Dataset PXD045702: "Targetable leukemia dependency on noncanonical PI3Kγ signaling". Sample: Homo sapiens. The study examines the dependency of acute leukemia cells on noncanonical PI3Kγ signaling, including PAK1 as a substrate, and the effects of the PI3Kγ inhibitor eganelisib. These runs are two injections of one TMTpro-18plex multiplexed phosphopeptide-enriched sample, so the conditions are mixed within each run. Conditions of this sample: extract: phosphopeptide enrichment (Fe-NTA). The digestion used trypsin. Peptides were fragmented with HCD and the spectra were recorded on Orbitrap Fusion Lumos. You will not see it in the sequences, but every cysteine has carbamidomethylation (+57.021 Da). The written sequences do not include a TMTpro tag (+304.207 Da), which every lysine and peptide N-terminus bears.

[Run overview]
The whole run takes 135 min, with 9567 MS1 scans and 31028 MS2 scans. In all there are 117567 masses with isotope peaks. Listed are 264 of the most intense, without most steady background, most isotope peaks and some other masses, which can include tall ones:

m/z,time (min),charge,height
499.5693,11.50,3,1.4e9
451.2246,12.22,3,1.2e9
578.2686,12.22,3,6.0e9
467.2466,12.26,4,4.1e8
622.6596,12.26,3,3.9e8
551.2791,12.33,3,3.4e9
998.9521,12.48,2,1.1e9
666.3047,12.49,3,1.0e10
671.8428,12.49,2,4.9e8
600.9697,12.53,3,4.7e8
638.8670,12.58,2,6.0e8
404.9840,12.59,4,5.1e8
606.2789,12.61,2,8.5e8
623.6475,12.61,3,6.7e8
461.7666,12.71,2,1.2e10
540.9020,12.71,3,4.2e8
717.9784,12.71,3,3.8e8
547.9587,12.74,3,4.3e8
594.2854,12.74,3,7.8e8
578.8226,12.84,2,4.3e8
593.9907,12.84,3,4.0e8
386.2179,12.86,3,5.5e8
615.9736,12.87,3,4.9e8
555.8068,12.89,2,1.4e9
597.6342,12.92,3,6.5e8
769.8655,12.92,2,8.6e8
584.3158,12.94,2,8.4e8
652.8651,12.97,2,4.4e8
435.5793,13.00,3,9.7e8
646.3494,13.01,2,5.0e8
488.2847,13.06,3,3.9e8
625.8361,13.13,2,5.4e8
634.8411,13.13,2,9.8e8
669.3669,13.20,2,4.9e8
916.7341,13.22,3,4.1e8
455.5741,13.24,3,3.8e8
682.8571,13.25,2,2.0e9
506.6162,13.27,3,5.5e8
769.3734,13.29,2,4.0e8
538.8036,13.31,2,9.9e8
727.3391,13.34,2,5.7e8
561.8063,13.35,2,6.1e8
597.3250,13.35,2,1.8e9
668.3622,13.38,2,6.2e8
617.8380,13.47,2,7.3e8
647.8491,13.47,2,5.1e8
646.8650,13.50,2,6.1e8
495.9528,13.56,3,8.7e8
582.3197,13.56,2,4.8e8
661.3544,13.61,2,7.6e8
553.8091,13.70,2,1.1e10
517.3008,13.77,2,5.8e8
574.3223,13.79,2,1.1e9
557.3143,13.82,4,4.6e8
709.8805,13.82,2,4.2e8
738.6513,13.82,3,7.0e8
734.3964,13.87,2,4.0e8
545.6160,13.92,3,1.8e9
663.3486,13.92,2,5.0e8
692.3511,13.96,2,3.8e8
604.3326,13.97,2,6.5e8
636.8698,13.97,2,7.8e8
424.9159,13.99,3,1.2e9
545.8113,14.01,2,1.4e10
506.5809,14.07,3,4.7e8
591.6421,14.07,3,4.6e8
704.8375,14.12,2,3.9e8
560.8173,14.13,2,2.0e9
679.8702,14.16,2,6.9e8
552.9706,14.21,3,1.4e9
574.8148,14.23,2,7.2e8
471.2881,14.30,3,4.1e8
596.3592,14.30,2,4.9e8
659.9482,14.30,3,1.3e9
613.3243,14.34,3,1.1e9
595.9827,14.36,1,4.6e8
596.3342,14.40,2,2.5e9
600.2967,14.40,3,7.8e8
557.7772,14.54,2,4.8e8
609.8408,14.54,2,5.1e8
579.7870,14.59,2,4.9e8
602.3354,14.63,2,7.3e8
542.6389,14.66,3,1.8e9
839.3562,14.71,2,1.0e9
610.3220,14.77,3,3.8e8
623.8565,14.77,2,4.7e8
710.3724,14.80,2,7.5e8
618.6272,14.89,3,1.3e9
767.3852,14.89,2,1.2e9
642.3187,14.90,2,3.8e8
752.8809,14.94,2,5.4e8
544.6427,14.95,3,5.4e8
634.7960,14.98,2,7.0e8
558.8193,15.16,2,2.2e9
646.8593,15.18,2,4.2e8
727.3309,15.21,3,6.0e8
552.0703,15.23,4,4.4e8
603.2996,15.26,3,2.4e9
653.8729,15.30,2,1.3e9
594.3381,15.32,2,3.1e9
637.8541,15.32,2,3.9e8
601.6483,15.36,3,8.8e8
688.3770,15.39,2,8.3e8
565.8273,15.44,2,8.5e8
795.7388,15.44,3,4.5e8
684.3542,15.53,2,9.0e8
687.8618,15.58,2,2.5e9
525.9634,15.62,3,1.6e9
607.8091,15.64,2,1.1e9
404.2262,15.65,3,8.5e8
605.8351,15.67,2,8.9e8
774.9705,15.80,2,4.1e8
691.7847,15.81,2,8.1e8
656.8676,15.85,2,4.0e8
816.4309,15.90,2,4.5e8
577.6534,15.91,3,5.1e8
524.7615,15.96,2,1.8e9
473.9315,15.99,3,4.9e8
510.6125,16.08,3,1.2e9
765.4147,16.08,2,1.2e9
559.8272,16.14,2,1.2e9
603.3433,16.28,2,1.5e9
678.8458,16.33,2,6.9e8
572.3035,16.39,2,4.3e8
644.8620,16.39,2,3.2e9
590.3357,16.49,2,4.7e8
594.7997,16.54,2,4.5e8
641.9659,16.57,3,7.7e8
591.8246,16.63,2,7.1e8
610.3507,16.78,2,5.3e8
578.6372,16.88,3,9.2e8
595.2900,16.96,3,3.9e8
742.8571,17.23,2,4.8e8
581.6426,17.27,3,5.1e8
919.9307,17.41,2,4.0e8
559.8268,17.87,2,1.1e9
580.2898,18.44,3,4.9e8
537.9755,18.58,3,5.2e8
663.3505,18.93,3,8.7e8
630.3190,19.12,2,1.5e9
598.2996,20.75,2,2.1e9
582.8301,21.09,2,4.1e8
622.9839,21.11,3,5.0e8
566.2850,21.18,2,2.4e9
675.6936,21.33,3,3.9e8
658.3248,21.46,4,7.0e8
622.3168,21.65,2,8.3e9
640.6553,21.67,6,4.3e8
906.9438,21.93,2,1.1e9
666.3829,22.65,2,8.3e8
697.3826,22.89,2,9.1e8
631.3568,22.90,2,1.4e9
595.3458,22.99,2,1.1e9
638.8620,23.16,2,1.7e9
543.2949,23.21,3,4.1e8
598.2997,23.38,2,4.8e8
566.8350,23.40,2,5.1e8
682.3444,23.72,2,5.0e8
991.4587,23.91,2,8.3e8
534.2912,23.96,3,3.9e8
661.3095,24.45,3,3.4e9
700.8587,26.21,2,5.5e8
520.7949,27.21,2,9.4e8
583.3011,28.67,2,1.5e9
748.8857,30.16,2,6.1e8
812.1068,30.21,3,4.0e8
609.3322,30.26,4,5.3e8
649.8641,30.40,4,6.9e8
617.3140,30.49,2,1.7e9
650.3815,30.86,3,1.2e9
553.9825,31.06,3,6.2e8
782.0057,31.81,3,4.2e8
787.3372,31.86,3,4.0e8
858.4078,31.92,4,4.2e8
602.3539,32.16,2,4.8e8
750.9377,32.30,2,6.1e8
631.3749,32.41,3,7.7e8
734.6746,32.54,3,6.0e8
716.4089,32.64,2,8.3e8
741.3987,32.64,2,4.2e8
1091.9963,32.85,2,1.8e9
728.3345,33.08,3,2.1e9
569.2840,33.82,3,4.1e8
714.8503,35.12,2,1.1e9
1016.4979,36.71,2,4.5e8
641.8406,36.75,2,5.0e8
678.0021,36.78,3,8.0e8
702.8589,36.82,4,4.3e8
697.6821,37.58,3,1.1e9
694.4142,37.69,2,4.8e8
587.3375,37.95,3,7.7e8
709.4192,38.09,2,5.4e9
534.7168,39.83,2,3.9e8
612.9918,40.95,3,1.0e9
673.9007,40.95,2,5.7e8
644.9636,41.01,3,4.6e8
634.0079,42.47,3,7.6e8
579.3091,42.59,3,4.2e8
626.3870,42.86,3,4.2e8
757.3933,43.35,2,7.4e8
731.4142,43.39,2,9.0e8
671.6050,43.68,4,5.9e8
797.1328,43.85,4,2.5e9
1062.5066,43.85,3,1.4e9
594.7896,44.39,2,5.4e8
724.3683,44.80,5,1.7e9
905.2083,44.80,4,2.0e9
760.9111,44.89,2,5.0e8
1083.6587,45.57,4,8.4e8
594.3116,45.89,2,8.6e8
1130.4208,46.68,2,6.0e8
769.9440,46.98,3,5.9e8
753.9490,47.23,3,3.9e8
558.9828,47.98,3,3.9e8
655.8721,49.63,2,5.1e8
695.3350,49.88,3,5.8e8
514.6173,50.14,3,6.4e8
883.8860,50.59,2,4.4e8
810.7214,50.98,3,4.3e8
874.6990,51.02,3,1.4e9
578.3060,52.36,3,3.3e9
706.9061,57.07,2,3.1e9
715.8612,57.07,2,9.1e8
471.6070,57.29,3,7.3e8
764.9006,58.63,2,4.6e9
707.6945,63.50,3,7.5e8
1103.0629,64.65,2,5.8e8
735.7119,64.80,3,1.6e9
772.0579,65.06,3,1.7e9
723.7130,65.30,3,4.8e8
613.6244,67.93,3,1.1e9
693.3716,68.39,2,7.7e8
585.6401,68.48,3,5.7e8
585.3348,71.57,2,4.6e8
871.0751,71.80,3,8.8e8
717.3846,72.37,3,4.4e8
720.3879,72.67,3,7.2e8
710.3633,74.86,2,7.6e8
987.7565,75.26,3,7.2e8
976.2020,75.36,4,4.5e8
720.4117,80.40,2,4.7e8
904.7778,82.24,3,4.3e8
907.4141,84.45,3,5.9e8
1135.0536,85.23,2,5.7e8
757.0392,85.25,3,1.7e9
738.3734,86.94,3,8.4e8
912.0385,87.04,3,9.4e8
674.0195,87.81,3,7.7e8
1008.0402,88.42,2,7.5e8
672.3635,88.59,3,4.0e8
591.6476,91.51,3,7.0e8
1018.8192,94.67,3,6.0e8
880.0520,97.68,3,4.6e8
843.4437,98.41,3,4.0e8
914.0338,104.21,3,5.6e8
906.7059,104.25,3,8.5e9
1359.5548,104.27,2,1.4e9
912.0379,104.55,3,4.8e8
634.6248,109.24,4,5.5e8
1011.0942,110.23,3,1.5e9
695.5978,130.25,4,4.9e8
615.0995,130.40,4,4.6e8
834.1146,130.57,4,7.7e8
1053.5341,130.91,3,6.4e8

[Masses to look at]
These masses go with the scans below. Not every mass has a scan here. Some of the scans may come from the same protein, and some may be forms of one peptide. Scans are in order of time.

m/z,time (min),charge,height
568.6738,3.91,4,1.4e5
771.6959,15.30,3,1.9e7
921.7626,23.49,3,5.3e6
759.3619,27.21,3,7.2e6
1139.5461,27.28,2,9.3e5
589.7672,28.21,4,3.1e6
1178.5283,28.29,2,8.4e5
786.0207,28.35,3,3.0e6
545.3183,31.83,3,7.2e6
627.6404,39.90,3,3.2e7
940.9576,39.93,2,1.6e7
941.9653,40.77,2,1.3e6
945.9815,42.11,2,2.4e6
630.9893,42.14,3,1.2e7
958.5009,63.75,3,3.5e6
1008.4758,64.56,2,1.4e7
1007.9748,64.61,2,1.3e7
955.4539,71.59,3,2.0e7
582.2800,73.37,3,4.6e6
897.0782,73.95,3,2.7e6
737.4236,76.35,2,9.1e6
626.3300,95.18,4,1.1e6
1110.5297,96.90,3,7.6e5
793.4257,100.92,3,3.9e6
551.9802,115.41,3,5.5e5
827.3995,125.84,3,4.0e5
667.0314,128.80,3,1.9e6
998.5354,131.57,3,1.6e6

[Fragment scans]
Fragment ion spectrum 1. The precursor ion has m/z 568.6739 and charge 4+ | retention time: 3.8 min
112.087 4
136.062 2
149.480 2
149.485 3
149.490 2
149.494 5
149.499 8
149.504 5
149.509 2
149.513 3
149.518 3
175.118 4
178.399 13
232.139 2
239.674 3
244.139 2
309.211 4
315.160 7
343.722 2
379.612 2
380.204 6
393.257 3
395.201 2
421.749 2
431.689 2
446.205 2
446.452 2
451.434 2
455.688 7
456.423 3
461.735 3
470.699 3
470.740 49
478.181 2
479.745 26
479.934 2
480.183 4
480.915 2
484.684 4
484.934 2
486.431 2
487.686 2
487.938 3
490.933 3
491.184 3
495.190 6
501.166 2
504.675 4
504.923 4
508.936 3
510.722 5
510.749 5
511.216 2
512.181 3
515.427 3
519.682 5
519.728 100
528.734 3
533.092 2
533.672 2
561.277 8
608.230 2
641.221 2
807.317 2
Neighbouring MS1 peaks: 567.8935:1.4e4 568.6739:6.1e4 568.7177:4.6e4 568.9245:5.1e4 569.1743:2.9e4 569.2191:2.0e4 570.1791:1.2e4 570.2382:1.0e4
Identified fragments: none made
Peptide call: no reliable match

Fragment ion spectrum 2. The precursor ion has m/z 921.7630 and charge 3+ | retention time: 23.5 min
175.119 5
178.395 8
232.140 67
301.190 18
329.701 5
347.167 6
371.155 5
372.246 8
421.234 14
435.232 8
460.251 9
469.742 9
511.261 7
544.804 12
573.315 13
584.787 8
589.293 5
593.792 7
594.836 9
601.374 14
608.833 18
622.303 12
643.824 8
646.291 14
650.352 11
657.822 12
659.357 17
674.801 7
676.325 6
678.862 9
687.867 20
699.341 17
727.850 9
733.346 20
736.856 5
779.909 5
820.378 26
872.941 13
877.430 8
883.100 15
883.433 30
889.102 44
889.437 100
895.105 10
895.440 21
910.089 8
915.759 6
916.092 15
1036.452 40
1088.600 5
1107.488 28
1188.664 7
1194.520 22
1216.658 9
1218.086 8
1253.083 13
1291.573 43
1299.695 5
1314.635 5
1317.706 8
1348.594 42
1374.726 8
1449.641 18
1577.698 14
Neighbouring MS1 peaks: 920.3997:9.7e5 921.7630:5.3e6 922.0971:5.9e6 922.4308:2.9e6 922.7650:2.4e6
Identified fragments:
* 175.119 = y1
* 232.140 = y2
* 347.167 = y3
* 460.251 = y4
* 589.293 = y5
* 676.325 = y6
* 733.346 = y7
* 820.378 = y8
* 1036.452 = y10
* 1107.488 = y11
* 1194.520 = y12
* 1291.573 = y13
* 646.291 = y13²⁺
* 1348.594 = y14
* 674.801 = y14²⁺
* 1449.641 = y15
* 1577.698 = y17
* 435.232 = b5²⁺
* 593.792 = b8²⁺
* 622.303 = b9²⁺
* 1314.635 = b10
* 657.822 = b10²⁺
* 736.856 = b12²⁺
* 601.374 = b3-H3PO4
* 301.190 = b3-H3PO4²⁺
* 329.701 = b4-H3PO4²⁺
* 469.742 = b6-H2O²⁺
* 1088.600 = b8-H3PO4
* 544.804 = b8-H3PO4²⁺
* 584.787 = b8-H2O²⁺
* 573.315 = b9-H3PO4²⁺
* 1216.658 = b10-H3PO4
* 608.833 = b10-H3PO4²⁺
* 1317.706 = b11-H3PO4
* 659.357 = b11-H3PO4²⁺
* 1374.726 = b12-H3PO4
* 687.867 = b12-H3PO4²⁺
* 727.850 = b12-H2O²⁺
* 779.909 = b14-H3PO4²⁺
* 872.941 = b16-H3PO4²⁺
* 889.102 = prec-H3PO4³⁺
* 915.759 = prec-H2O³⁺
* 916.092 = prec-NH3³⁺
* 371.155 = int PSAD
* 889.437 = prec-H3PO4³⁺ M+1
Peptide call: RAS[Phospho]GLSTEGATGPSADTSGSELDGR
Chance of being right: 99%
Source protein: Neuroepithelial cell-transforming gene 1 protein (NET1, Q7Z628)

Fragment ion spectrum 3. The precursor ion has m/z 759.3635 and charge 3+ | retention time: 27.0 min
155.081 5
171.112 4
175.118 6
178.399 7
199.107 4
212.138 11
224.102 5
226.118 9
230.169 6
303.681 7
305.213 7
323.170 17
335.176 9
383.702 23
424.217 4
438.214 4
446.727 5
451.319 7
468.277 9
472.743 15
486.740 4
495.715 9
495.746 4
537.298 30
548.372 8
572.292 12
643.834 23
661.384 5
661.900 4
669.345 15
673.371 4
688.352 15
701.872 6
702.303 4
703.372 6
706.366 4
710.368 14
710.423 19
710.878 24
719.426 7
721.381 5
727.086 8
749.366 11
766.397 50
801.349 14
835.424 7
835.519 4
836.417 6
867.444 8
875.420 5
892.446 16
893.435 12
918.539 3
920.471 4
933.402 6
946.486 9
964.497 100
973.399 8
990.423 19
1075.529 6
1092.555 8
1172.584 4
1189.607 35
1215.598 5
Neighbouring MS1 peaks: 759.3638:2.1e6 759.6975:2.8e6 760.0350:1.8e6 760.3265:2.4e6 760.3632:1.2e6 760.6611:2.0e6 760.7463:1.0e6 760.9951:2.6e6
Identified fragments:
* 175.118 = y1
* 572.292 = y4
* 669.345 = y5
* 335.176 = y5²⁺
* 766.397 = y6
* 383.702 = y6²⁺
* 867.444 = y7
* 964.497 = y8
* 1092.555 = y9
* 1189.607 = y10
* 643.834 = y11²⁺
* 468.277 = b1
* 933.402 = b5
* 990.423 = b6
* 749.366 = y6-NH3
* 946.486 = y8-H2O
* 1075.529 = y9-NH3
* 1172.584 = y10-NH3
* 537.298 = b2-H3PO4
* 721.381 = b4-H3PO4
* 801.349 = b4-H2O
* 835.424 = b5-H3PO4
* 892.446 = b6-H3PO4
* 973.399 = b6-NH3
* 155.081 = int GP
* 171.112 = int PT-CO
* 199.107 = int PT
* 226.118 = int PQ
* 323.170 = int PPQ
* 424.217 = int PQPT
* 305.213 = tag ion
Peptide call: YS[Phospho]PSNGPPQPTPPPHYR
Chance of being right: 98%
Source protein: Protein CBFA2T3 (CBFA2T3, O75081)

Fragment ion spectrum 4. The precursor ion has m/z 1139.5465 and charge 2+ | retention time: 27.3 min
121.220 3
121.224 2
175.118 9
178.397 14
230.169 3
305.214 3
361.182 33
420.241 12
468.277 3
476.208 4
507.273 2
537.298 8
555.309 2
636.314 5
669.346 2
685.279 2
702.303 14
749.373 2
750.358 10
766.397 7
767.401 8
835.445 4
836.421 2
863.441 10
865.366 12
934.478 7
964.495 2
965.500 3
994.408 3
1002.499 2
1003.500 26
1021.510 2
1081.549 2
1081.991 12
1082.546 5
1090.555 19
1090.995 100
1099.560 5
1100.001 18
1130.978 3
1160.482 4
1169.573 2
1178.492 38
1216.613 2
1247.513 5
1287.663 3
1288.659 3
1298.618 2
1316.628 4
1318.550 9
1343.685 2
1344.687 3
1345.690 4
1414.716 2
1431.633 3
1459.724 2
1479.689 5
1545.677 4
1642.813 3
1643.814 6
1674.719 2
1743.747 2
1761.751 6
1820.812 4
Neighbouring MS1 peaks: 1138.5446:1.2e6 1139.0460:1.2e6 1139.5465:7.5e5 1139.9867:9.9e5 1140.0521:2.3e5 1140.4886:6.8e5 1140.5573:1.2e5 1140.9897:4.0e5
Identified fragments:
* 175.118 = y1
* 669.346 = y5
* 766.397 = y6
* 964.495 = y8
* 1343.685 = y12
* 468.277 = b1
* 555.309 = b2
* 749.373 = y6-NH3
* 537.298 = b2-H2O
* 1002.499 = b16-H3PO4²⁺
* 305.214 = tag ion
* 767.401 = y6 M+1
* 965.500 = y8 M+1
* 1344.687 = y12 M+1
* 1345.690 = y12 M+2
Peptide call: YSPS[Phospho]NGPPQPTPPPHYR picked at isotope +2
Chance of being right: 70%
Alternatives: YS[Phospho]PSNGPPQPTPPPHYR picked at isotope +2 (15%)
Source protein: Protein CBFA2T3 (CBFA2T3, O75081)

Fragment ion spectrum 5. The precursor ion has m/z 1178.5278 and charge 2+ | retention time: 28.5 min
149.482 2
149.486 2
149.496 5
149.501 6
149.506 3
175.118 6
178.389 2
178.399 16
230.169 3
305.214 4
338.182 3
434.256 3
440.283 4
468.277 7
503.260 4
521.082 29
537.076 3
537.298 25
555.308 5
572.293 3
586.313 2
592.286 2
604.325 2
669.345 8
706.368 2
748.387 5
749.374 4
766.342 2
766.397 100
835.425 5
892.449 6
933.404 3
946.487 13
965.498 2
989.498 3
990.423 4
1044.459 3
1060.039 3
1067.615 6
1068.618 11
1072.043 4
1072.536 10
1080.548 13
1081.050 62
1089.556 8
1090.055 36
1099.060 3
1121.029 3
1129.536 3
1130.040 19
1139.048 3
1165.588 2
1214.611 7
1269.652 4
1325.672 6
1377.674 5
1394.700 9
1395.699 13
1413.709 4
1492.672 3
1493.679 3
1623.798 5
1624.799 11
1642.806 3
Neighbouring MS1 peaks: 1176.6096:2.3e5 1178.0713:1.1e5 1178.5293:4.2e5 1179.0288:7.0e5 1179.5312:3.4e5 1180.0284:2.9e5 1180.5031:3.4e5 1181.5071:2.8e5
Compared with scan 3, the neutral mass is about 79.97 Da heavier. Recurring here: scan 3's b1, b5, b6, y1, y4, y5 and y6. Moved by the same mass: scan 3's y8 to 1044.459.
Identified fragments:
* 175.118 = y1
* 338.182 = y2
* 572.293 = y4
* 669.345 = y5
* 766.397 = y6
* 1044.459 = y8
* 468.277 = b1
* 933.404 = b5
* 990.423 = b6
* 749.374 = y6-NH3
* 946.487 = y8-H3PO4
* 1325.672 = y12-H3PO4
* 1623.798 = y15-H3PO4
* 537.298 = b2-H3PO4
* 835.425 = b5-H3PO4
* 892.449 = b6-H3PO4
* 989.498 = b7-H3PO4
* 1214.611 = b9-H3PO4
* 1492.672 = b11-H3PO4
* 440.283 = a1
* 1129.536 = prec-H3PO4²⁺
* 592.286 = int PPPHY
* 305.214 = tag ion
* 1493.679 = b11-H3PO4 M+1
Peptide call: YS[Phospho]PSNGPPQPT[Phospho]PPPHYR
Chance of being right: 90%
Alternatives: YSPS[Phospho]NGPPQPT[Phospho]PPPHYR (10%)
Source protein: Protein CBFA2T3 (CBFA2T3, O75081)

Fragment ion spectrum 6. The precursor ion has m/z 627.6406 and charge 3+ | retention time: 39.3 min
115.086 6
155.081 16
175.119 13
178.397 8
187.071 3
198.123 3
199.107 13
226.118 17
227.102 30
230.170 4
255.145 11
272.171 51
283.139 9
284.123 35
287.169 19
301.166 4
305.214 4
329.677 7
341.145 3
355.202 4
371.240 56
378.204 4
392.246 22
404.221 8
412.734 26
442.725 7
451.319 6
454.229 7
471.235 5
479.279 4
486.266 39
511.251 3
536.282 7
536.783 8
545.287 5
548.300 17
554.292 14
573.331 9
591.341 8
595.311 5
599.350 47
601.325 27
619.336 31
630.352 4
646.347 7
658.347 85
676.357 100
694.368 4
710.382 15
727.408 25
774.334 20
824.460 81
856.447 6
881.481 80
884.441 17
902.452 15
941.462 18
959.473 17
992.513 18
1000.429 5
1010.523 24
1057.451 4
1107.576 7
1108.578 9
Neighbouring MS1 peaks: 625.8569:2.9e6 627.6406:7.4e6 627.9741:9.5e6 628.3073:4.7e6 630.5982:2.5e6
Identified fragments:
* 175.119 = y1
* 272.171 = y2
* 371.240 = y3
* 486.266 = y4
* 599.350 = y5
* 727.408 = y6
* 824.460 = y7
* 412.734 = y7²⁺
* 881.481 = y8
* 1010.523 = y9
* 1107.576 = y10
* 554.292 = y10²⁺
* 392.246 = b1
* 479.279 = b2
* 774.334 = b5
* 1000.429 = b7
* 1057.451 = b8
* 255.145 = y2-NH3
* 710.382 = y6-NH3
* 355.202 = y6-H2O²⁺
* 404.221 = y7-NH3²⁺
* 992.513 = y9-H2O
* 545.287 = y10-H2O²⁺
* 548.300 = b3-H3PO4
* 619.336 = b4-H3PO4
* 676.357 = b5-H3PO4
* 902.452 = b7-H3PO4
* 959.473 = b8-H3PO4
* 155.081 = int GP
* 187.071 = int EG
* 198.123 = int PQ-CO
* 199.107 = int PE-CO
* 226.118 = int PQ
* 227.102 = int PE
* 283.139 = int GPQ
* 284.123 = int GPE
* 341.145 = int GPEG
* 454.229 = int PQLD
* 305.214 = tag ion
* 1108.578 = y10 M+1
Peptide call: SSS[Phospho]AGPEGPQLDVPR
Chance of being right: 95%
Source protein: Protein CBFA2T3 (CBFA2T3, O75081)

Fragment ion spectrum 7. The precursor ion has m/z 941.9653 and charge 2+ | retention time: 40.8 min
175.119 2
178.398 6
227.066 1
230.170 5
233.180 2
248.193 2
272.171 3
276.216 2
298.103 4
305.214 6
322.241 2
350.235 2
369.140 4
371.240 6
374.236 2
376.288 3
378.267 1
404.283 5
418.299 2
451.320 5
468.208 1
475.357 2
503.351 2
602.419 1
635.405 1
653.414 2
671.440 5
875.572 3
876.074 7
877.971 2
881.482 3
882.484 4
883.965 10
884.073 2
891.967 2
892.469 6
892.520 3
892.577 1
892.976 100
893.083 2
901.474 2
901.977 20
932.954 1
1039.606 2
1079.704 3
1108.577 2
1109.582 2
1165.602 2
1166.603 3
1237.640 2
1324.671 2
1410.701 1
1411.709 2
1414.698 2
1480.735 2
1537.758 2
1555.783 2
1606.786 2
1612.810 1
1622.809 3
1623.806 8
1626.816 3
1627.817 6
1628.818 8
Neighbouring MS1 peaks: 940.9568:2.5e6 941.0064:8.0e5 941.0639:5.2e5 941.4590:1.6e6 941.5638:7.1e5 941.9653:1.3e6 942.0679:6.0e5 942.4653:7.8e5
Identified fragments: none made
Peptide call: unassigned

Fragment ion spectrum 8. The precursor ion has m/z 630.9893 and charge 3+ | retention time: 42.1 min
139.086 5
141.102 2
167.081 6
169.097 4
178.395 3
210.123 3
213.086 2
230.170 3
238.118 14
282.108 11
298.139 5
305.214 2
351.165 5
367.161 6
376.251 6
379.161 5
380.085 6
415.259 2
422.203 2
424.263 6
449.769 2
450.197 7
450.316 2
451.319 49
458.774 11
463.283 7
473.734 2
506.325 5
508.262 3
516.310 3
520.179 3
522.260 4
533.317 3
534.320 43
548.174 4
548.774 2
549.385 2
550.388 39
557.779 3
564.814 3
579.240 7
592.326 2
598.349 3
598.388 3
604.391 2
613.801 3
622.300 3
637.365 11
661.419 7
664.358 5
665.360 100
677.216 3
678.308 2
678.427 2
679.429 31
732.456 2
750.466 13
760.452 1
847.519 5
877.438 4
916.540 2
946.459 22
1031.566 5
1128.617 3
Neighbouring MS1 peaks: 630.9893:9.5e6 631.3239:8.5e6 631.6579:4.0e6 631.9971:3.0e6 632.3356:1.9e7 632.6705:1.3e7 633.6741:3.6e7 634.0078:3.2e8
Identified fragments:
* 451.319 = y1
* 550.388 = y2
* 679.429 = y3
* 750.466 = y4
* 847.519 = y5
* 424.263 = y5²⁺
* 613.801 = y8²⁺
* 376.251 = b1
* 463.283 = b2
* 534.320 = b3
* 665.360 = b4
* 877.438 = b6
* 661.419 = y3-H2O
* 732.456 = y4-H2O
* 415.259 = y5-H2O²⁺
* 916.540 = y6-H3PO4
* 458.774 = y6-H3PO4²⁺
* 1031.566 = y7-H3PO4
* 1128.617 = y8-H3PO4
* 564.814 = y8-H3PO4²⁺
* 516.310 = b3-H2O
* 946.459 = b7-H3PO4
* 506.325 = a3
* 637.365 = a4
* 141.102 = int PA-CO
* 169.097 = int PA
* 213.086 = int PD
* 298.139 = int PAE
* 380.085 = int PDS[Phospho]
* 548.174 = int PDS[Phospho]PA
* 677.216 = int PDS[Phospho]PAE
* 305.214 = tag ion
Peptide call: ASAMPDS[Phospho]PAEVK
Chance of being right: 99%
Source protein: Protein CBFA2T3 (CBFA2T3, O75081)

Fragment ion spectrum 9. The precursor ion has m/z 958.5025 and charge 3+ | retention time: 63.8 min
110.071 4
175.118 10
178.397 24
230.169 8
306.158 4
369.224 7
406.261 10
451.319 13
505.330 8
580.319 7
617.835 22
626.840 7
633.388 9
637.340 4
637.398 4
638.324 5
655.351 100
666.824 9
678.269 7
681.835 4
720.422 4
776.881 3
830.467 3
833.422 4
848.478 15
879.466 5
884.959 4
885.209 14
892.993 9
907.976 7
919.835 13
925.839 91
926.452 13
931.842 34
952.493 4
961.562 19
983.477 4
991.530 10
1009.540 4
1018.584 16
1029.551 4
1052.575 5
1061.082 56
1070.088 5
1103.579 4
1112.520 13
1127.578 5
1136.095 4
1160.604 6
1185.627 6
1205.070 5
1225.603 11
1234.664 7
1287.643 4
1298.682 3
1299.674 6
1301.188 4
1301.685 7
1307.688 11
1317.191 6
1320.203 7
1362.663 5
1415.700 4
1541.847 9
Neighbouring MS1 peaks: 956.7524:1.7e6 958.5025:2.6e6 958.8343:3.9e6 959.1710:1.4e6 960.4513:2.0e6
Identified fragments:
* 175.118 = y1
* 655.351 = y6
* 666.824 = y12²⁺
* 406.261 = b1
* 505.330 = b2
* 633.388 = b3
* 720.422 = b4
* 848.478 = b5
* 961.562 = b6
* 1018.584 = b7
* 1541.847 = b12
* 892.993 = b14²⁺
* 1299.674 = b22²⁺
* 637.340 = y6-H2O
* 638.324 = y6-NH3
* 991.530 = y10-H3PO4
* 1234.664 = y12-H3PO4
* 617.835 = y12-H3PO4²⁺
* 879.466 = y17-H3PO4²⁺
* 907.976 = y18-H3PO4²⁺
* 1136.095 = y22-H3PO4²⁺
* 1185.627 = y23-H3PO4²⁺
* 1225.603 = y23-H2O²⁺
* 830.467 = b5-H2O
* 1061.082 = b18-H3PO4²⁺
* 1301.188 = b23-H3PO4²⁺
* 925.839 = prec-H3PO4³⁺
* 952.493 = prec-H2O³⁺
* 1301.685 = b23-H3PO4²⁺ M+1
Peptide call: TVQSQIGPPLTDSRPLGS[Phospho]PPNATR
Chance of being right: 98%
Source protein: PHD finger protein 12 (PHF12, Q96QT6)

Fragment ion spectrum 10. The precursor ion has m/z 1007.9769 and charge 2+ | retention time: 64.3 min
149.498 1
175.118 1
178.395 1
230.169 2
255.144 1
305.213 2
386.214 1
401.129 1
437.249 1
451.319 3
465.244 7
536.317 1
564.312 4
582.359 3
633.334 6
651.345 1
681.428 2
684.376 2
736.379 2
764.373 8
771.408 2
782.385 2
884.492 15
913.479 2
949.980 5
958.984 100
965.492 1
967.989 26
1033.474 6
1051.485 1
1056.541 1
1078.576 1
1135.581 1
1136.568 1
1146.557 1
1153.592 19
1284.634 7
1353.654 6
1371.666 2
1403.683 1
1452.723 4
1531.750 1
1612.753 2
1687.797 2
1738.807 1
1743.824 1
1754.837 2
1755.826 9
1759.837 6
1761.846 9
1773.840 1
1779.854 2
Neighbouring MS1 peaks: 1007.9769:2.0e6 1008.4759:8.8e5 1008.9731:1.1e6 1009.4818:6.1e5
Identified fragments:
* 175.118 = y1
* 386.214 = y4
* 684.376 = y7
* 771.408 = y8
* 884.492 = y9
* 1056.541 = y11
* 1153.592 = y12
* 1284.634 = y13
* 465.244 = b1
* 564.312 = b2
* 255.144 = y2-NH3
* 1135.581 = y12-H2O
* 1136.568 = y12-NH3
* 1353.654 = y14-H3PO4
* 1452.723 = y15-H3PO4
* 633.334 = b3-H3PO4
* 764.373 = b4-H3PO4
* 1033.474 = b7-H3PO4
* 1146.557 = b8-H3PO4
* 1403.683 = b11-H3PO4
* 1531.750 = b12-H3PO4
* 437.249 = a1
* 536.317 = a2
* 958.984 = prec-H3PO4²⁺
* 305.213 = tag ion
Peptide call: CVS[Phospho]MPGDISGLQGGPR
Chance of being right: 99%
Source protein: Patatin-like phospholipase domain-containing protein 6 (PNPLA6, Q8IY17)

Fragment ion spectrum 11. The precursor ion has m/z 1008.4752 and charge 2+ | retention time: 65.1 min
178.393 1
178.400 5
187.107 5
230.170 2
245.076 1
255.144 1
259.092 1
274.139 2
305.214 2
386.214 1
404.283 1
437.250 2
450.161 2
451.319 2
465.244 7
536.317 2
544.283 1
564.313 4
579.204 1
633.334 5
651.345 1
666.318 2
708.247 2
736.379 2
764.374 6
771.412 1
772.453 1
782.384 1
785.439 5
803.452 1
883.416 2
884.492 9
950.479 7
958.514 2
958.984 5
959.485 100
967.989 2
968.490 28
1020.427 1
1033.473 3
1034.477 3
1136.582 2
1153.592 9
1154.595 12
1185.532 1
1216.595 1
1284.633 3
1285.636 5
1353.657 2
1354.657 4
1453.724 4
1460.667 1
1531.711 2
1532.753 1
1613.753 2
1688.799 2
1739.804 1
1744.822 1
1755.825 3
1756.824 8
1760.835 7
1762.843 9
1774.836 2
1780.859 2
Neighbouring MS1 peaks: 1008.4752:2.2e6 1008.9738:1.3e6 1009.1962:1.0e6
Identified fragments:
* 386.214 = y4
* 771.412 = y8
* 884.492 = y9
* 1153.592 = y12
* 1284.633 = y13
* 465.244 = b1
* 564.313 = b2
* 255.144 = y2-NH3
* 1353.657 = y14-H3PO4
* 633.334 = b3-H3PO4
* 764.374 = b4-H3PO4
* 1033.473 = b7-H3PO4
* 437.250 = a1
* 536.317 = a2
* 958.984 = prec-H3PO4²⁺
* 305.214 = tag ion
* 959.485 = prec-H3PO4²⁺ M+1
* 1034.477 = b7-H3PO4 M+1
* 1154.595 = y12 M+1
* 1285.636 = y13 M+1
* 1354.657 = y14-H3PO4 M+1
Peptide call: CVS[Phospho]MPGDISGLQGGPR picked at isotope +1
Chance of being right: 90%
Source protein: Patatin-like phospholipase domain-containing protein 6 (PNPLA6, Q8IY17)

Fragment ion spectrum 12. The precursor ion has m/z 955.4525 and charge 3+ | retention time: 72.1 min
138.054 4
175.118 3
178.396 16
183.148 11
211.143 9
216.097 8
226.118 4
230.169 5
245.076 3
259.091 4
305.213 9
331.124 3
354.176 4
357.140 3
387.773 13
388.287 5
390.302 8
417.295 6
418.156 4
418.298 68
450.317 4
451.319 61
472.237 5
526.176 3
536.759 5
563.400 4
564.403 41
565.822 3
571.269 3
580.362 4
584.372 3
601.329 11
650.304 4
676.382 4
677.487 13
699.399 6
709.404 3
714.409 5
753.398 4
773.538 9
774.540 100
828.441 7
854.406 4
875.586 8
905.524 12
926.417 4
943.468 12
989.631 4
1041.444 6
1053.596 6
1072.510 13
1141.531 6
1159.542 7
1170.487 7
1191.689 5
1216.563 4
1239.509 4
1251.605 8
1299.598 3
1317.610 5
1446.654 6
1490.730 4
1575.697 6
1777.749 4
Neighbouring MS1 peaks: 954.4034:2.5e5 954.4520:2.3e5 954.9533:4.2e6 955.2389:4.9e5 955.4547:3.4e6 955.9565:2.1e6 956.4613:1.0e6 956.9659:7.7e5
Identified fragments:
* 451.319 = y1
* 564.403 = y2
* 677.487 = y3
* 774.540 = y4
* 387.773 = y4²⁺
* 875.586 = y5
* 989.631 = y6
* 1191.689 = y8
* 418.298 = b1
* 926.417 = b5
* 1041.444 = b6
* 1170.487 = b7
* 584.372 = b3-H3PO4
* 699.399 = b4-H3PO4
* 828.441 = b5-H3PO4
* 943.468 = b6-H3PO4
* 1072.510 = b7-H3PO4
* 1159.542 = b8-H3PO4
* 1239.509 = b8-H2O
* 1216.563 = b9-H3PO4
* 1317.610 = b10-H3PO4
* 1446.654 = b11-H3PO4
* 1575.697 = b12-H3PO4
* 1777.749 = b14-H3PO4
* 390.302 = a1
* 183.148 = int PL-CO
* 211.143 = int PL
* 216.097 = int NT
* 245.076 = int DE
* 259.091 = int EE
* 331.124 = int DNT
* 418.156 = int SDNT
* 305.213 = tag ion
Peptide call: LPS[Phospho]DEDESGTEESDNTPLLK
Chance of being right: 90%
Source protein: Kinase D-interacting substrate of 220 kDa (KIDINS220, Q9ULH0)

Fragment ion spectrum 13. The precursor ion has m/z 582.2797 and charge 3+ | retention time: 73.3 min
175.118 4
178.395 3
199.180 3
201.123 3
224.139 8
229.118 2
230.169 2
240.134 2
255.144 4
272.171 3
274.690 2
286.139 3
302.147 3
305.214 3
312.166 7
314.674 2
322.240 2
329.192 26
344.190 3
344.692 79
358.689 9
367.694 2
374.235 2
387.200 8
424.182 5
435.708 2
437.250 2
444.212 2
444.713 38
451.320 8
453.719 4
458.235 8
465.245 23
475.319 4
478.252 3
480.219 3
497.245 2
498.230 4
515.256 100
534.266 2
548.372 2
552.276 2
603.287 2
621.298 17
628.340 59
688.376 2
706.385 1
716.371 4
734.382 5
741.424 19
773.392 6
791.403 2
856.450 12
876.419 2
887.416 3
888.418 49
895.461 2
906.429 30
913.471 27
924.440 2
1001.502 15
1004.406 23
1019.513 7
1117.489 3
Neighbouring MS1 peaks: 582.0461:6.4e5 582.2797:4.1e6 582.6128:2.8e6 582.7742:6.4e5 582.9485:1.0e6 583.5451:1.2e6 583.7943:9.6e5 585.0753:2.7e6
Identified fragments:
* 175.118 = y1
* 272.171 = y2
* 329.192 = y3
* 458.235 = y4
* 515.256 = y5
* 628.340 = y6
* 314.674 = y6²⁺
* 741.424 = y7
* 856.450 = y8
* 913.471 = y9
* 465.245 = b1
* 552.276 = b2
* 1004.406 = b6
* 1117.489 = b7
* 255.144 = y2-NH3
* 312.166 = y3-NH3
* 497.245 = y5-H2O
* 498.230 = y5-NH3
* 895.461 = y9-H2O
* 534.266 = b2-H2O
* 621.298 = b3-H3PO4
* 734.382 = b4-H3PO4
* 791.403 = b5-H3PO4
* 906.429 = b6-H3PO4
* 1019.513 = b7-H3PO4
* 437.250 = a1
* 201.123 = int DL-CO
* 229.118 = int DL
* 286.139 = int LGD
* 305.214 = tag ion
Peptide call: CSS[Phospho]LGDLLGEGPR
Chance of being right: 95%
Source protein: Pleckstrin homology domain-containing family O member 2 (PLEKHO2, Q8TD55)

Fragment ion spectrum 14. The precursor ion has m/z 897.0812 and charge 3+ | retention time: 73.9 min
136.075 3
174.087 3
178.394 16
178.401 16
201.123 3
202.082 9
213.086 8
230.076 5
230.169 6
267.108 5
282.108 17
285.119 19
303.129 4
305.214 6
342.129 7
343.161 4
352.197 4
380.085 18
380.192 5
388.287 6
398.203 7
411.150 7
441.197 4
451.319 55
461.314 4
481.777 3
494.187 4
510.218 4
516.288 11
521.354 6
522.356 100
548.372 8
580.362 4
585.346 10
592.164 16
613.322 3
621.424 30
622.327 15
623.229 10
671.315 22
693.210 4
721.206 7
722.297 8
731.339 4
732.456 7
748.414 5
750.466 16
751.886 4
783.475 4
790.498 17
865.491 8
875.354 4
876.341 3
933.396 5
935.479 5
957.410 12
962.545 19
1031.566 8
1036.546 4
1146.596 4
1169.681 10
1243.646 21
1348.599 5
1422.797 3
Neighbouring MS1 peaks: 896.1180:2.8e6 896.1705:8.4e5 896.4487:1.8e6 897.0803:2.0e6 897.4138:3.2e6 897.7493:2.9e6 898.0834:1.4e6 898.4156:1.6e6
Identified fragments: none made
Peptide call: no confident match

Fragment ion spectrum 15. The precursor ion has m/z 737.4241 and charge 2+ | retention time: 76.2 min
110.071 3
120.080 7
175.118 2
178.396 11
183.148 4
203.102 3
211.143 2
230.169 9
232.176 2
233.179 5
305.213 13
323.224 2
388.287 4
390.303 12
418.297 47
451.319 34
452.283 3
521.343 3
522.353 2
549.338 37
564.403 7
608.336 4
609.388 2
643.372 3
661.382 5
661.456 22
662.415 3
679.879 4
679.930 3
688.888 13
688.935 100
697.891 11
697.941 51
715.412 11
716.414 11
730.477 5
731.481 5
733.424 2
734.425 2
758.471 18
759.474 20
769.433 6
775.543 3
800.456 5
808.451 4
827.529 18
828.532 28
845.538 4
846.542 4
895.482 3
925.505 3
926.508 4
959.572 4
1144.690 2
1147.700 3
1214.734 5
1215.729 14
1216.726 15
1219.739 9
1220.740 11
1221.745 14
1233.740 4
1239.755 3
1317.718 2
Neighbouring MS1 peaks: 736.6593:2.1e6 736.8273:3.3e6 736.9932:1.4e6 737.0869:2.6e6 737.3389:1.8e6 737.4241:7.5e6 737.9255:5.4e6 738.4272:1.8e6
Identified fragments:
* 451.319 = y1
* 564.403 = y2
* 661.456 = y3
* 925.505 = y5
* 418.297 = b1
* 549.338 = b2
* 730.477 = y4-H3PO4
* 827.529 = y5-H3PO4
* 715.412 = b4-H3PO4
* 390.303 = a1
* 521.343 = a2
* 305.213 = tag ion
Peptide call: LMPS[Phospho]PLK
Chance of being right: 99%
Source protein: Kinesin-like protein KIF18A (KIF18A, Q8NI77)

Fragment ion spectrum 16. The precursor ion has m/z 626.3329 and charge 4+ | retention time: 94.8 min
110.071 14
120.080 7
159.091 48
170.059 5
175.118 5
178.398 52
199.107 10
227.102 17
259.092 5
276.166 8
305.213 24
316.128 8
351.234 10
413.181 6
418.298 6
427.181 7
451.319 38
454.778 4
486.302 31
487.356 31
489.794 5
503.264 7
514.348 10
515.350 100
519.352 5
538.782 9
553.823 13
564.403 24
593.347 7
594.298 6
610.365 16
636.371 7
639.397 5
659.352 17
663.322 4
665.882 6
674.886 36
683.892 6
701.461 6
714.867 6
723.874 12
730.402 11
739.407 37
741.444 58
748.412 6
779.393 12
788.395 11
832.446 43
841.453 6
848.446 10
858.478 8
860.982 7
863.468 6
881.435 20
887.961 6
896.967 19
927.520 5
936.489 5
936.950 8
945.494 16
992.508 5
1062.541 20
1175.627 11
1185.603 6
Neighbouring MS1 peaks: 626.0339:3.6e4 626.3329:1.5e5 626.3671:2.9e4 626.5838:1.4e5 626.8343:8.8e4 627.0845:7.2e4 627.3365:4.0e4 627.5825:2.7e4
Identified fragments:
* 175.118 = y1
* 276.166 = y2
* 486.302 = y4
* 503.264 = y8²⁺
* 538.782 = y9²⁺
* 659.352 = y11²⁺
* 723.874 = y12²⁺
* 788.395 = y13²⁺
* 881.435 = y14²⁺
* 663.322 = y16³⁺
* 515.350 = b2
* 741.444 = b4
* 927.520 = b5
* 1185.603 = b7
* 489.794 = y9-H3PO4²⁺
* 553.823 = y10-H3PO4²⁺
* 594.298 = y10-NH3²⁺
* 610.365 = y11-H3PO4²⁺
* 674.886 = y12-H3PO4²⁺
* 714.867 = y12-H2O²⁺
* 739.407 = y13-H3PO4²⁺
* 779.393 = y13-H2O²⁺
* 832.446 = y14-H3PO4²⁺
* 896.967 = y15-H3PO4²⁺
* 936.950 = y15-H2O²⁺
* 945.494 = y16-H3PO4²⁺
* 487.356 = a2
* 199.107 = int PE-CO
* 227.102 = int PE
* 259.092 = int EE
* 316.128 = int EW
* 413.181 = int PEW
* 159.091 = imm. W
* 305.213 = tag ion
Peptide call: PLPEWEELQAPVRS[Phospho]PITR
Chance of being right: 99%
Source protein: GRB2-associated-binding protein 1 (GAB1, Q13480)

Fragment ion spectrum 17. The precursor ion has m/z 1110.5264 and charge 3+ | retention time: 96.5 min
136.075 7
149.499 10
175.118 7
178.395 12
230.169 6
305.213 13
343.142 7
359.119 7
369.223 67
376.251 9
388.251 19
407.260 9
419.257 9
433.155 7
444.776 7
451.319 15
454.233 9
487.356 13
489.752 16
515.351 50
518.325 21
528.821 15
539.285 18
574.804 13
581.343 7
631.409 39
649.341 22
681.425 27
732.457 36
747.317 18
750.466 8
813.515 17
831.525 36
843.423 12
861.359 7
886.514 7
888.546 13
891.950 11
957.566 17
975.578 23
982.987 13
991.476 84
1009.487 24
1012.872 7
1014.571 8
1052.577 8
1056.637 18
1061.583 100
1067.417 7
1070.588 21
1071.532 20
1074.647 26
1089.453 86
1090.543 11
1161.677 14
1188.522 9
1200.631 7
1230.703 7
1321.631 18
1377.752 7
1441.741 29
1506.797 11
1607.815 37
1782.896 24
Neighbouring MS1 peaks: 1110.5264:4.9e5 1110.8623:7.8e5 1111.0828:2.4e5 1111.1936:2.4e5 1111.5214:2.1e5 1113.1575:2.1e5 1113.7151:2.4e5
Identified fragments:
* 175.118 = y1
* 369.223 = y3
* 747.317 = y6
* 861.359 = y7
* 1089.453 = y9
* 1188.522 = y10
* 419.257 = b1
* 518.325 = b2
* 631.409 = b3
* 732.457 = b4
* 831.525 = b5
* 888.546 = b6
* 975.578 = b7
* 1074.647 = b8
* 1161.677 = b9
* 1377.752 = b11
* 1506.797 = b12
* 649.341 = y6-H3PO4
* 991.476 = y9-H3PO4
* 1090.543 = y10-H3PO4
* 813.515 = b5-H2O
* 957.566 = b7-H2O
* 1056.637 = b8-H2O
* 1230.703 = b10-H2O
* 343.142 = int PMN
* 359.119 = int DEN
* 433.155 = int SSEE
* 136.075 = imm. Y
* 305.213 = tag ion
Peptide call: NVLTVGSVSSEELDENYVPMNPNS[Phospho]PPR picked at isotope +1
Chance of being right: 70%
Alternatives: NVLTVGSVSSEELDEN[Deamidated]YVPMNPNS[Phospho]PPR (30%)
Source protein: GRB2-associated-binding protein 1 (GAB1, Q13480)

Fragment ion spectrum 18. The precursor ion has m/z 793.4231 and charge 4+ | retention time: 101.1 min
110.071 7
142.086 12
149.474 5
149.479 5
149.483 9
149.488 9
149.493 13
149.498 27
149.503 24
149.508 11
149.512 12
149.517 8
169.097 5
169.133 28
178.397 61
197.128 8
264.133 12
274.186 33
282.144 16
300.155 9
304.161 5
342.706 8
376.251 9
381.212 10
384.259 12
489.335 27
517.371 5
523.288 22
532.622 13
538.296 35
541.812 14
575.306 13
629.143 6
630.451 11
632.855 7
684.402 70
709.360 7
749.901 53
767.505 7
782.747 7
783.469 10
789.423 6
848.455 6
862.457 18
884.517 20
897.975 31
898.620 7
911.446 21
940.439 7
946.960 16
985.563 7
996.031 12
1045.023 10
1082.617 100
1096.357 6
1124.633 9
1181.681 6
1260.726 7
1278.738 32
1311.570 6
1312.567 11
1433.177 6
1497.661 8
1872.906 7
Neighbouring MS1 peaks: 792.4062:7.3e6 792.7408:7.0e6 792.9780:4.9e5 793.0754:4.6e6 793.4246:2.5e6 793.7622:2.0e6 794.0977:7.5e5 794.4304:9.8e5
Identified fragments:
* 274.186 = y2
* 684.402 = y6
* 342.706 = y6²⁺
* 783.469 = y7
* 884.517 = y8
* 985.563 = y9
* 1082.617 = y10
* 541.812 = y10²⁺
* 1181.681 = y11
* 1278.738 = y12
* 376.251 = b1
* 489.335 = b2
* 911.446 = b14²⁺
* 946.960 = b15²⁺
* 1045.023 = b17²⁺
* 1260.726 = y12-H2O
* 848.455 = b5-H2O
* 632.855 = b10-H3PO4²⁺
* 749.901 = b12-H3PO4²⁺
* 862.457 = b14-H3PO4²⁺
* 897.975 = b15-H3PO4²⁺
* 996.031 = b17-H3PO4²⁺
* 169.097 = int AP
* 169.133 = int PV-CO
* 197.128 = int PV
* 282.144 = int PTT-H2O
* 300.155 = int PTT
* 110.071 = imm. H
Peptide call: AIPT[Phospho]VNHSGTFSPQAPVPTTVPVVDVR
Chance of being right: 45%
Alternatives: AIPTVNHSGTFS[Phospho]PQAPVPTTVPVVDVR (35%); AIPTVNHSGT[Phospho]FSPQAPVPTTVPVVDVR (15%); AIPTVNHS[Phospho]GTFSPQAPVPTTVPVVDVR (5%)
Source protein: Serine/threonine-protein kinase N2 (PKN2, Q16513)

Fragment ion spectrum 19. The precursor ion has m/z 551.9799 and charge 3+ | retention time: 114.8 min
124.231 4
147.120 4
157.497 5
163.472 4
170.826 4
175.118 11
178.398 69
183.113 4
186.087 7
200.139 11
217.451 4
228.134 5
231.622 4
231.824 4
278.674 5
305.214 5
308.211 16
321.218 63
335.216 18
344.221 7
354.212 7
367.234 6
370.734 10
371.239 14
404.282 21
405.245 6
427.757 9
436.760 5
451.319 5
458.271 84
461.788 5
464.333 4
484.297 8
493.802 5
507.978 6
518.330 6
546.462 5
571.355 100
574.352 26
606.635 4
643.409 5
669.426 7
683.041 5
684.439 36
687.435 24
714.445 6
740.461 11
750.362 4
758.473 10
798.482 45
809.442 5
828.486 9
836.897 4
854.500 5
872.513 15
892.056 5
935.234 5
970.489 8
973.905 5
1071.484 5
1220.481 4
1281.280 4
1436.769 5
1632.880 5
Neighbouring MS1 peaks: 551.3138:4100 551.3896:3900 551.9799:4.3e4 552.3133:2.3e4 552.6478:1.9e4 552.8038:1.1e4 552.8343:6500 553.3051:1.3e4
Identified fragments:
* 175.118 = y1
* 371.239 = y3
* 458.271 = y4
* 571.355 = y5
* 684.439 = y6
* 798.482 = y7
* 404.282 = b1
* 970.489 = b6
* 354.212 = y3-NH3
* 574.352 = b3-H3PO4
* 687.435 = b4-H3PO4
* 758.473 = b5-H3PO4
* 872.513 = b6-H3PO4
* 186.087 = int AN
* 200.139 = int NL-CO
* 228.134 = int NL
* 305.214 = tag ion
Peptide call: VTS[Phospho]LANLISPVR
Chance of being right: 65%
Alternatives: VT[Phospho]SLANLISPVR (30%)
Source protein: Neuroepithelial cell-transforming gene 1 protein (NET1, Q7Z628)

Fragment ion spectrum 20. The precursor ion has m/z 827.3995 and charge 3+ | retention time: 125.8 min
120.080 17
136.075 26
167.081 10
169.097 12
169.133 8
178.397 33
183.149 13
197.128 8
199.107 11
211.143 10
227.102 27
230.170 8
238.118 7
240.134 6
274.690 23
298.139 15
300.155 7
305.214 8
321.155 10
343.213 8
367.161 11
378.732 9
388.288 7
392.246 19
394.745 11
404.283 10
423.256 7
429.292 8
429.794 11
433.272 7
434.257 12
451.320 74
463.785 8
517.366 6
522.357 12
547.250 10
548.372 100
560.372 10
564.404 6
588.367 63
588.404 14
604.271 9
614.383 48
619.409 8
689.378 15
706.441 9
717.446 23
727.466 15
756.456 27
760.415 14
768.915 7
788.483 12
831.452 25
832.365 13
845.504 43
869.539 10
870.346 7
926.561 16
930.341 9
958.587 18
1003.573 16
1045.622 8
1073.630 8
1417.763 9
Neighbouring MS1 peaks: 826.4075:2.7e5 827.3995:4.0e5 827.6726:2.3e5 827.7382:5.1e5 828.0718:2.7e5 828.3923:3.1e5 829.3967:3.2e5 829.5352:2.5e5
Identified fragments: none made
Peptide call: unknown

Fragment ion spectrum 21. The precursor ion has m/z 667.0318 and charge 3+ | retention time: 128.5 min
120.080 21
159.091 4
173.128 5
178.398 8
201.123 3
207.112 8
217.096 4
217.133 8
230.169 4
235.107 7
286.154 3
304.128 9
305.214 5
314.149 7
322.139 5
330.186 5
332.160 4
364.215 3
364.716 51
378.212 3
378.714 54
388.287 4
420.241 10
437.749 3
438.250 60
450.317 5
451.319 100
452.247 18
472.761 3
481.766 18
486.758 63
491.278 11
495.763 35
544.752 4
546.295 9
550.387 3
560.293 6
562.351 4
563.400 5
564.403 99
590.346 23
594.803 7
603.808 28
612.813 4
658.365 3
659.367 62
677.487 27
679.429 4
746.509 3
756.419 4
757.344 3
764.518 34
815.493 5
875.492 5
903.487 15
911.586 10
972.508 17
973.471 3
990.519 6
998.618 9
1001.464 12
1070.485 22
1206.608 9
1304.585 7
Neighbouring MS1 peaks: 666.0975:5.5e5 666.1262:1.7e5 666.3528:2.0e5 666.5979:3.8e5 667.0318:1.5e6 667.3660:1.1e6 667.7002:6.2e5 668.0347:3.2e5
Identified fragments:
* 451.319 = y1
* 564.403 = y2
* 677.487 = y3
* 764.518 = y4
* 911.586 = y5
* 998.618 = y6
* 420.241 = b1
* 491.278 = b2
* 590.346 = b3
* 757.344 = b4
* 1001.464 = b6
* 746.509 = y4-H2O
* 659.367 = b4-H3PO4
* 756.419 = b5-H3PO4
* 903.487 = b6-H3PO4
* 990.519 = b7-H3PO4
* 1070.485 = b7-H2O
* 1304.585 = b9-H2O
* 562.351 = a3
* 973.471 = a6
* 173.128 = int SL-CO
* 201.123 = int SL
* 207.112 = int FS-CO
* 217.096 = int FS-H2O
* 235.107 = int FS
* 304.128 = int SFS-H2O
* 314.149 = int PFS-H2O
* 322.139 = int SFS
* 332.160 = int PFS
* 120.080 = imm. F
* 305.214 = tag ion
Peptide call: DAVS[Phospho]PFSFSLLK
Chance of being right: 99%
Source protein: Serine/threonine-protein phosphatase 6 regulatory ankyrin repeat subunit C (ANKRD52, Q8NB46)

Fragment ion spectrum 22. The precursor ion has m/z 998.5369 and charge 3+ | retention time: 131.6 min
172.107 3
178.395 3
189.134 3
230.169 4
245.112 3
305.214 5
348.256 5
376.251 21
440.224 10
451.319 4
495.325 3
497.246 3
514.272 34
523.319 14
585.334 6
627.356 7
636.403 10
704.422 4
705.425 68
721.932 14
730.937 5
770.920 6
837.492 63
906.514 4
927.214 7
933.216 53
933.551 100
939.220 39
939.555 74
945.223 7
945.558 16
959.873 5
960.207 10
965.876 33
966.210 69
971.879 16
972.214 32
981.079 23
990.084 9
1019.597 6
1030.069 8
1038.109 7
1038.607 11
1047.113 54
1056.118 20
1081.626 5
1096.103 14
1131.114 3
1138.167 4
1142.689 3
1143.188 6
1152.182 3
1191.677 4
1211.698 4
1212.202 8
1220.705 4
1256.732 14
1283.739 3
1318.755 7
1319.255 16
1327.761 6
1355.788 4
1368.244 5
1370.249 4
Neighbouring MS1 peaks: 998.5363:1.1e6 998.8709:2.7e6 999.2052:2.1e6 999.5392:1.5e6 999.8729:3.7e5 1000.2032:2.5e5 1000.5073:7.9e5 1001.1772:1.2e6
Identified fragments: none made
Peptide call: no peptide assigned

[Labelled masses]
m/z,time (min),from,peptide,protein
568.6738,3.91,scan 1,unassigned,-
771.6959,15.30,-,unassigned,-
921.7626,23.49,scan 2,RAS[Phospho]GLSTEGATGPSADTSGSELDGR,NET1
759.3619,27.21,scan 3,YS[Phospho]PSNGPPQPTPPPHYR,CBFA2T3
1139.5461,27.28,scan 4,YSPS[Phospho]NGPPQPTPPPHYR picked at isotope +2 (site uncertain),CBFA2T3
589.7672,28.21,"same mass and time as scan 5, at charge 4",YS[Phospho]PSNGPPQPT[Phospho]PPPHYR (site uncertain),CBFA2T3
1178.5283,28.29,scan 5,YS[Phospho]PSNGPPQPT[Phospho]PPPHYR (site uncertain),CBFA2T3
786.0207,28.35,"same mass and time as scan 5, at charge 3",YS[Phospho]PSNGPPQPT[Phospho]PPPHYR (site uncertain),CBFA2T3
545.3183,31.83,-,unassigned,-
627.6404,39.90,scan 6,SSS[Phospho]AGPEGPQLDVPR,CBFA2T3
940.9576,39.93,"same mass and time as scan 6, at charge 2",SSS[Phospho]AGPEGPQLDVPR,CBFA2T3
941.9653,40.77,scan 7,unassigned,-
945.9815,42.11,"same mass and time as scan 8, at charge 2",ASAMPDS[Phospho]PAEVK,CBFA2T3
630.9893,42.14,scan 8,ASAMPDS[Phospho]PAEVK,CBFA2T3
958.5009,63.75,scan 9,TVQSQIGPPLTDSRPLGS[Phospho]PPNATR,PHF12
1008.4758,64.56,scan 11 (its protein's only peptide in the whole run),CVS[Phospho]MPGDISGLQGGPR picked at isotope +1,PNPLA6 (rests on one peptide)
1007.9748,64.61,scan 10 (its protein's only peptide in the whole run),CVS[Phospho]MPGDISGLQGGPR,PNPLA6 (rests on one peptide)
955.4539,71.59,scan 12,LPS[Phospho]DEDESGTEESDNTPLLK,KIDINS220
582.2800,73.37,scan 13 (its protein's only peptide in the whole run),CSS[Phospho]LGDLLGEGPR,PLEKHO2 (rests on one peptide)
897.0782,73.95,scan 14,unassigned,-
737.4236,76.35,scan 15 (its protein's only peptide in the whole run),LMPS[Phospho]PLK,KIF18A (rests on one peptide)
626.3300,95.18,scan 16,PLPEWEELQAPVRS[Phospho]PITR,GAB1
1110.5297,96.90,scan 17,NVLTVGSVSSEELDENYVPMNPNS[Phospho]PPR picked at isotope +1 (uncertain),GAB1
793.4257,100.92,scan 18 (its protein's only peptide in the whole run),AIPT[Phospho]VNHSGTFSPQAPVPTTVPVVDVR (site uncertain),PKN2 (rests on one peptide)
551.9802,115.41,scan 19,VTS[Phospho]LANLISPVR (site uncertain),NET1
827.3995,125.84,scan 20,unassigned,-
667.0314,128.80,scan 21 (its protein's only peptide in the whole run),DAVS[Phospho]PFSFSLLK,ANKRD52 (rests on one peptide)
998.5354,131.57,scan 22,unassigned,-

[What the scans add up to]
- Scans 2 and 19: 2 peptides of Neuroepithelial cell-transforming gene 1 protein (NET1, Q7Z628). These scans cover residues 19-43 and 98-109 of its 596 residues.
- Scans 3, 4, 5, 6 and 8: 3 peptides of Protein CBFA2T3 (CBFA2T3, O75081). These scans cover residues 59-70, 327-343 and 457-471 of its 653 residues.
- Scans 16 and 17: 2 peptides of GRB2-associated-binding protein 1 (GAB1, Q13480). These scans cover residues 431-457 and 538-555 of its 694 residues.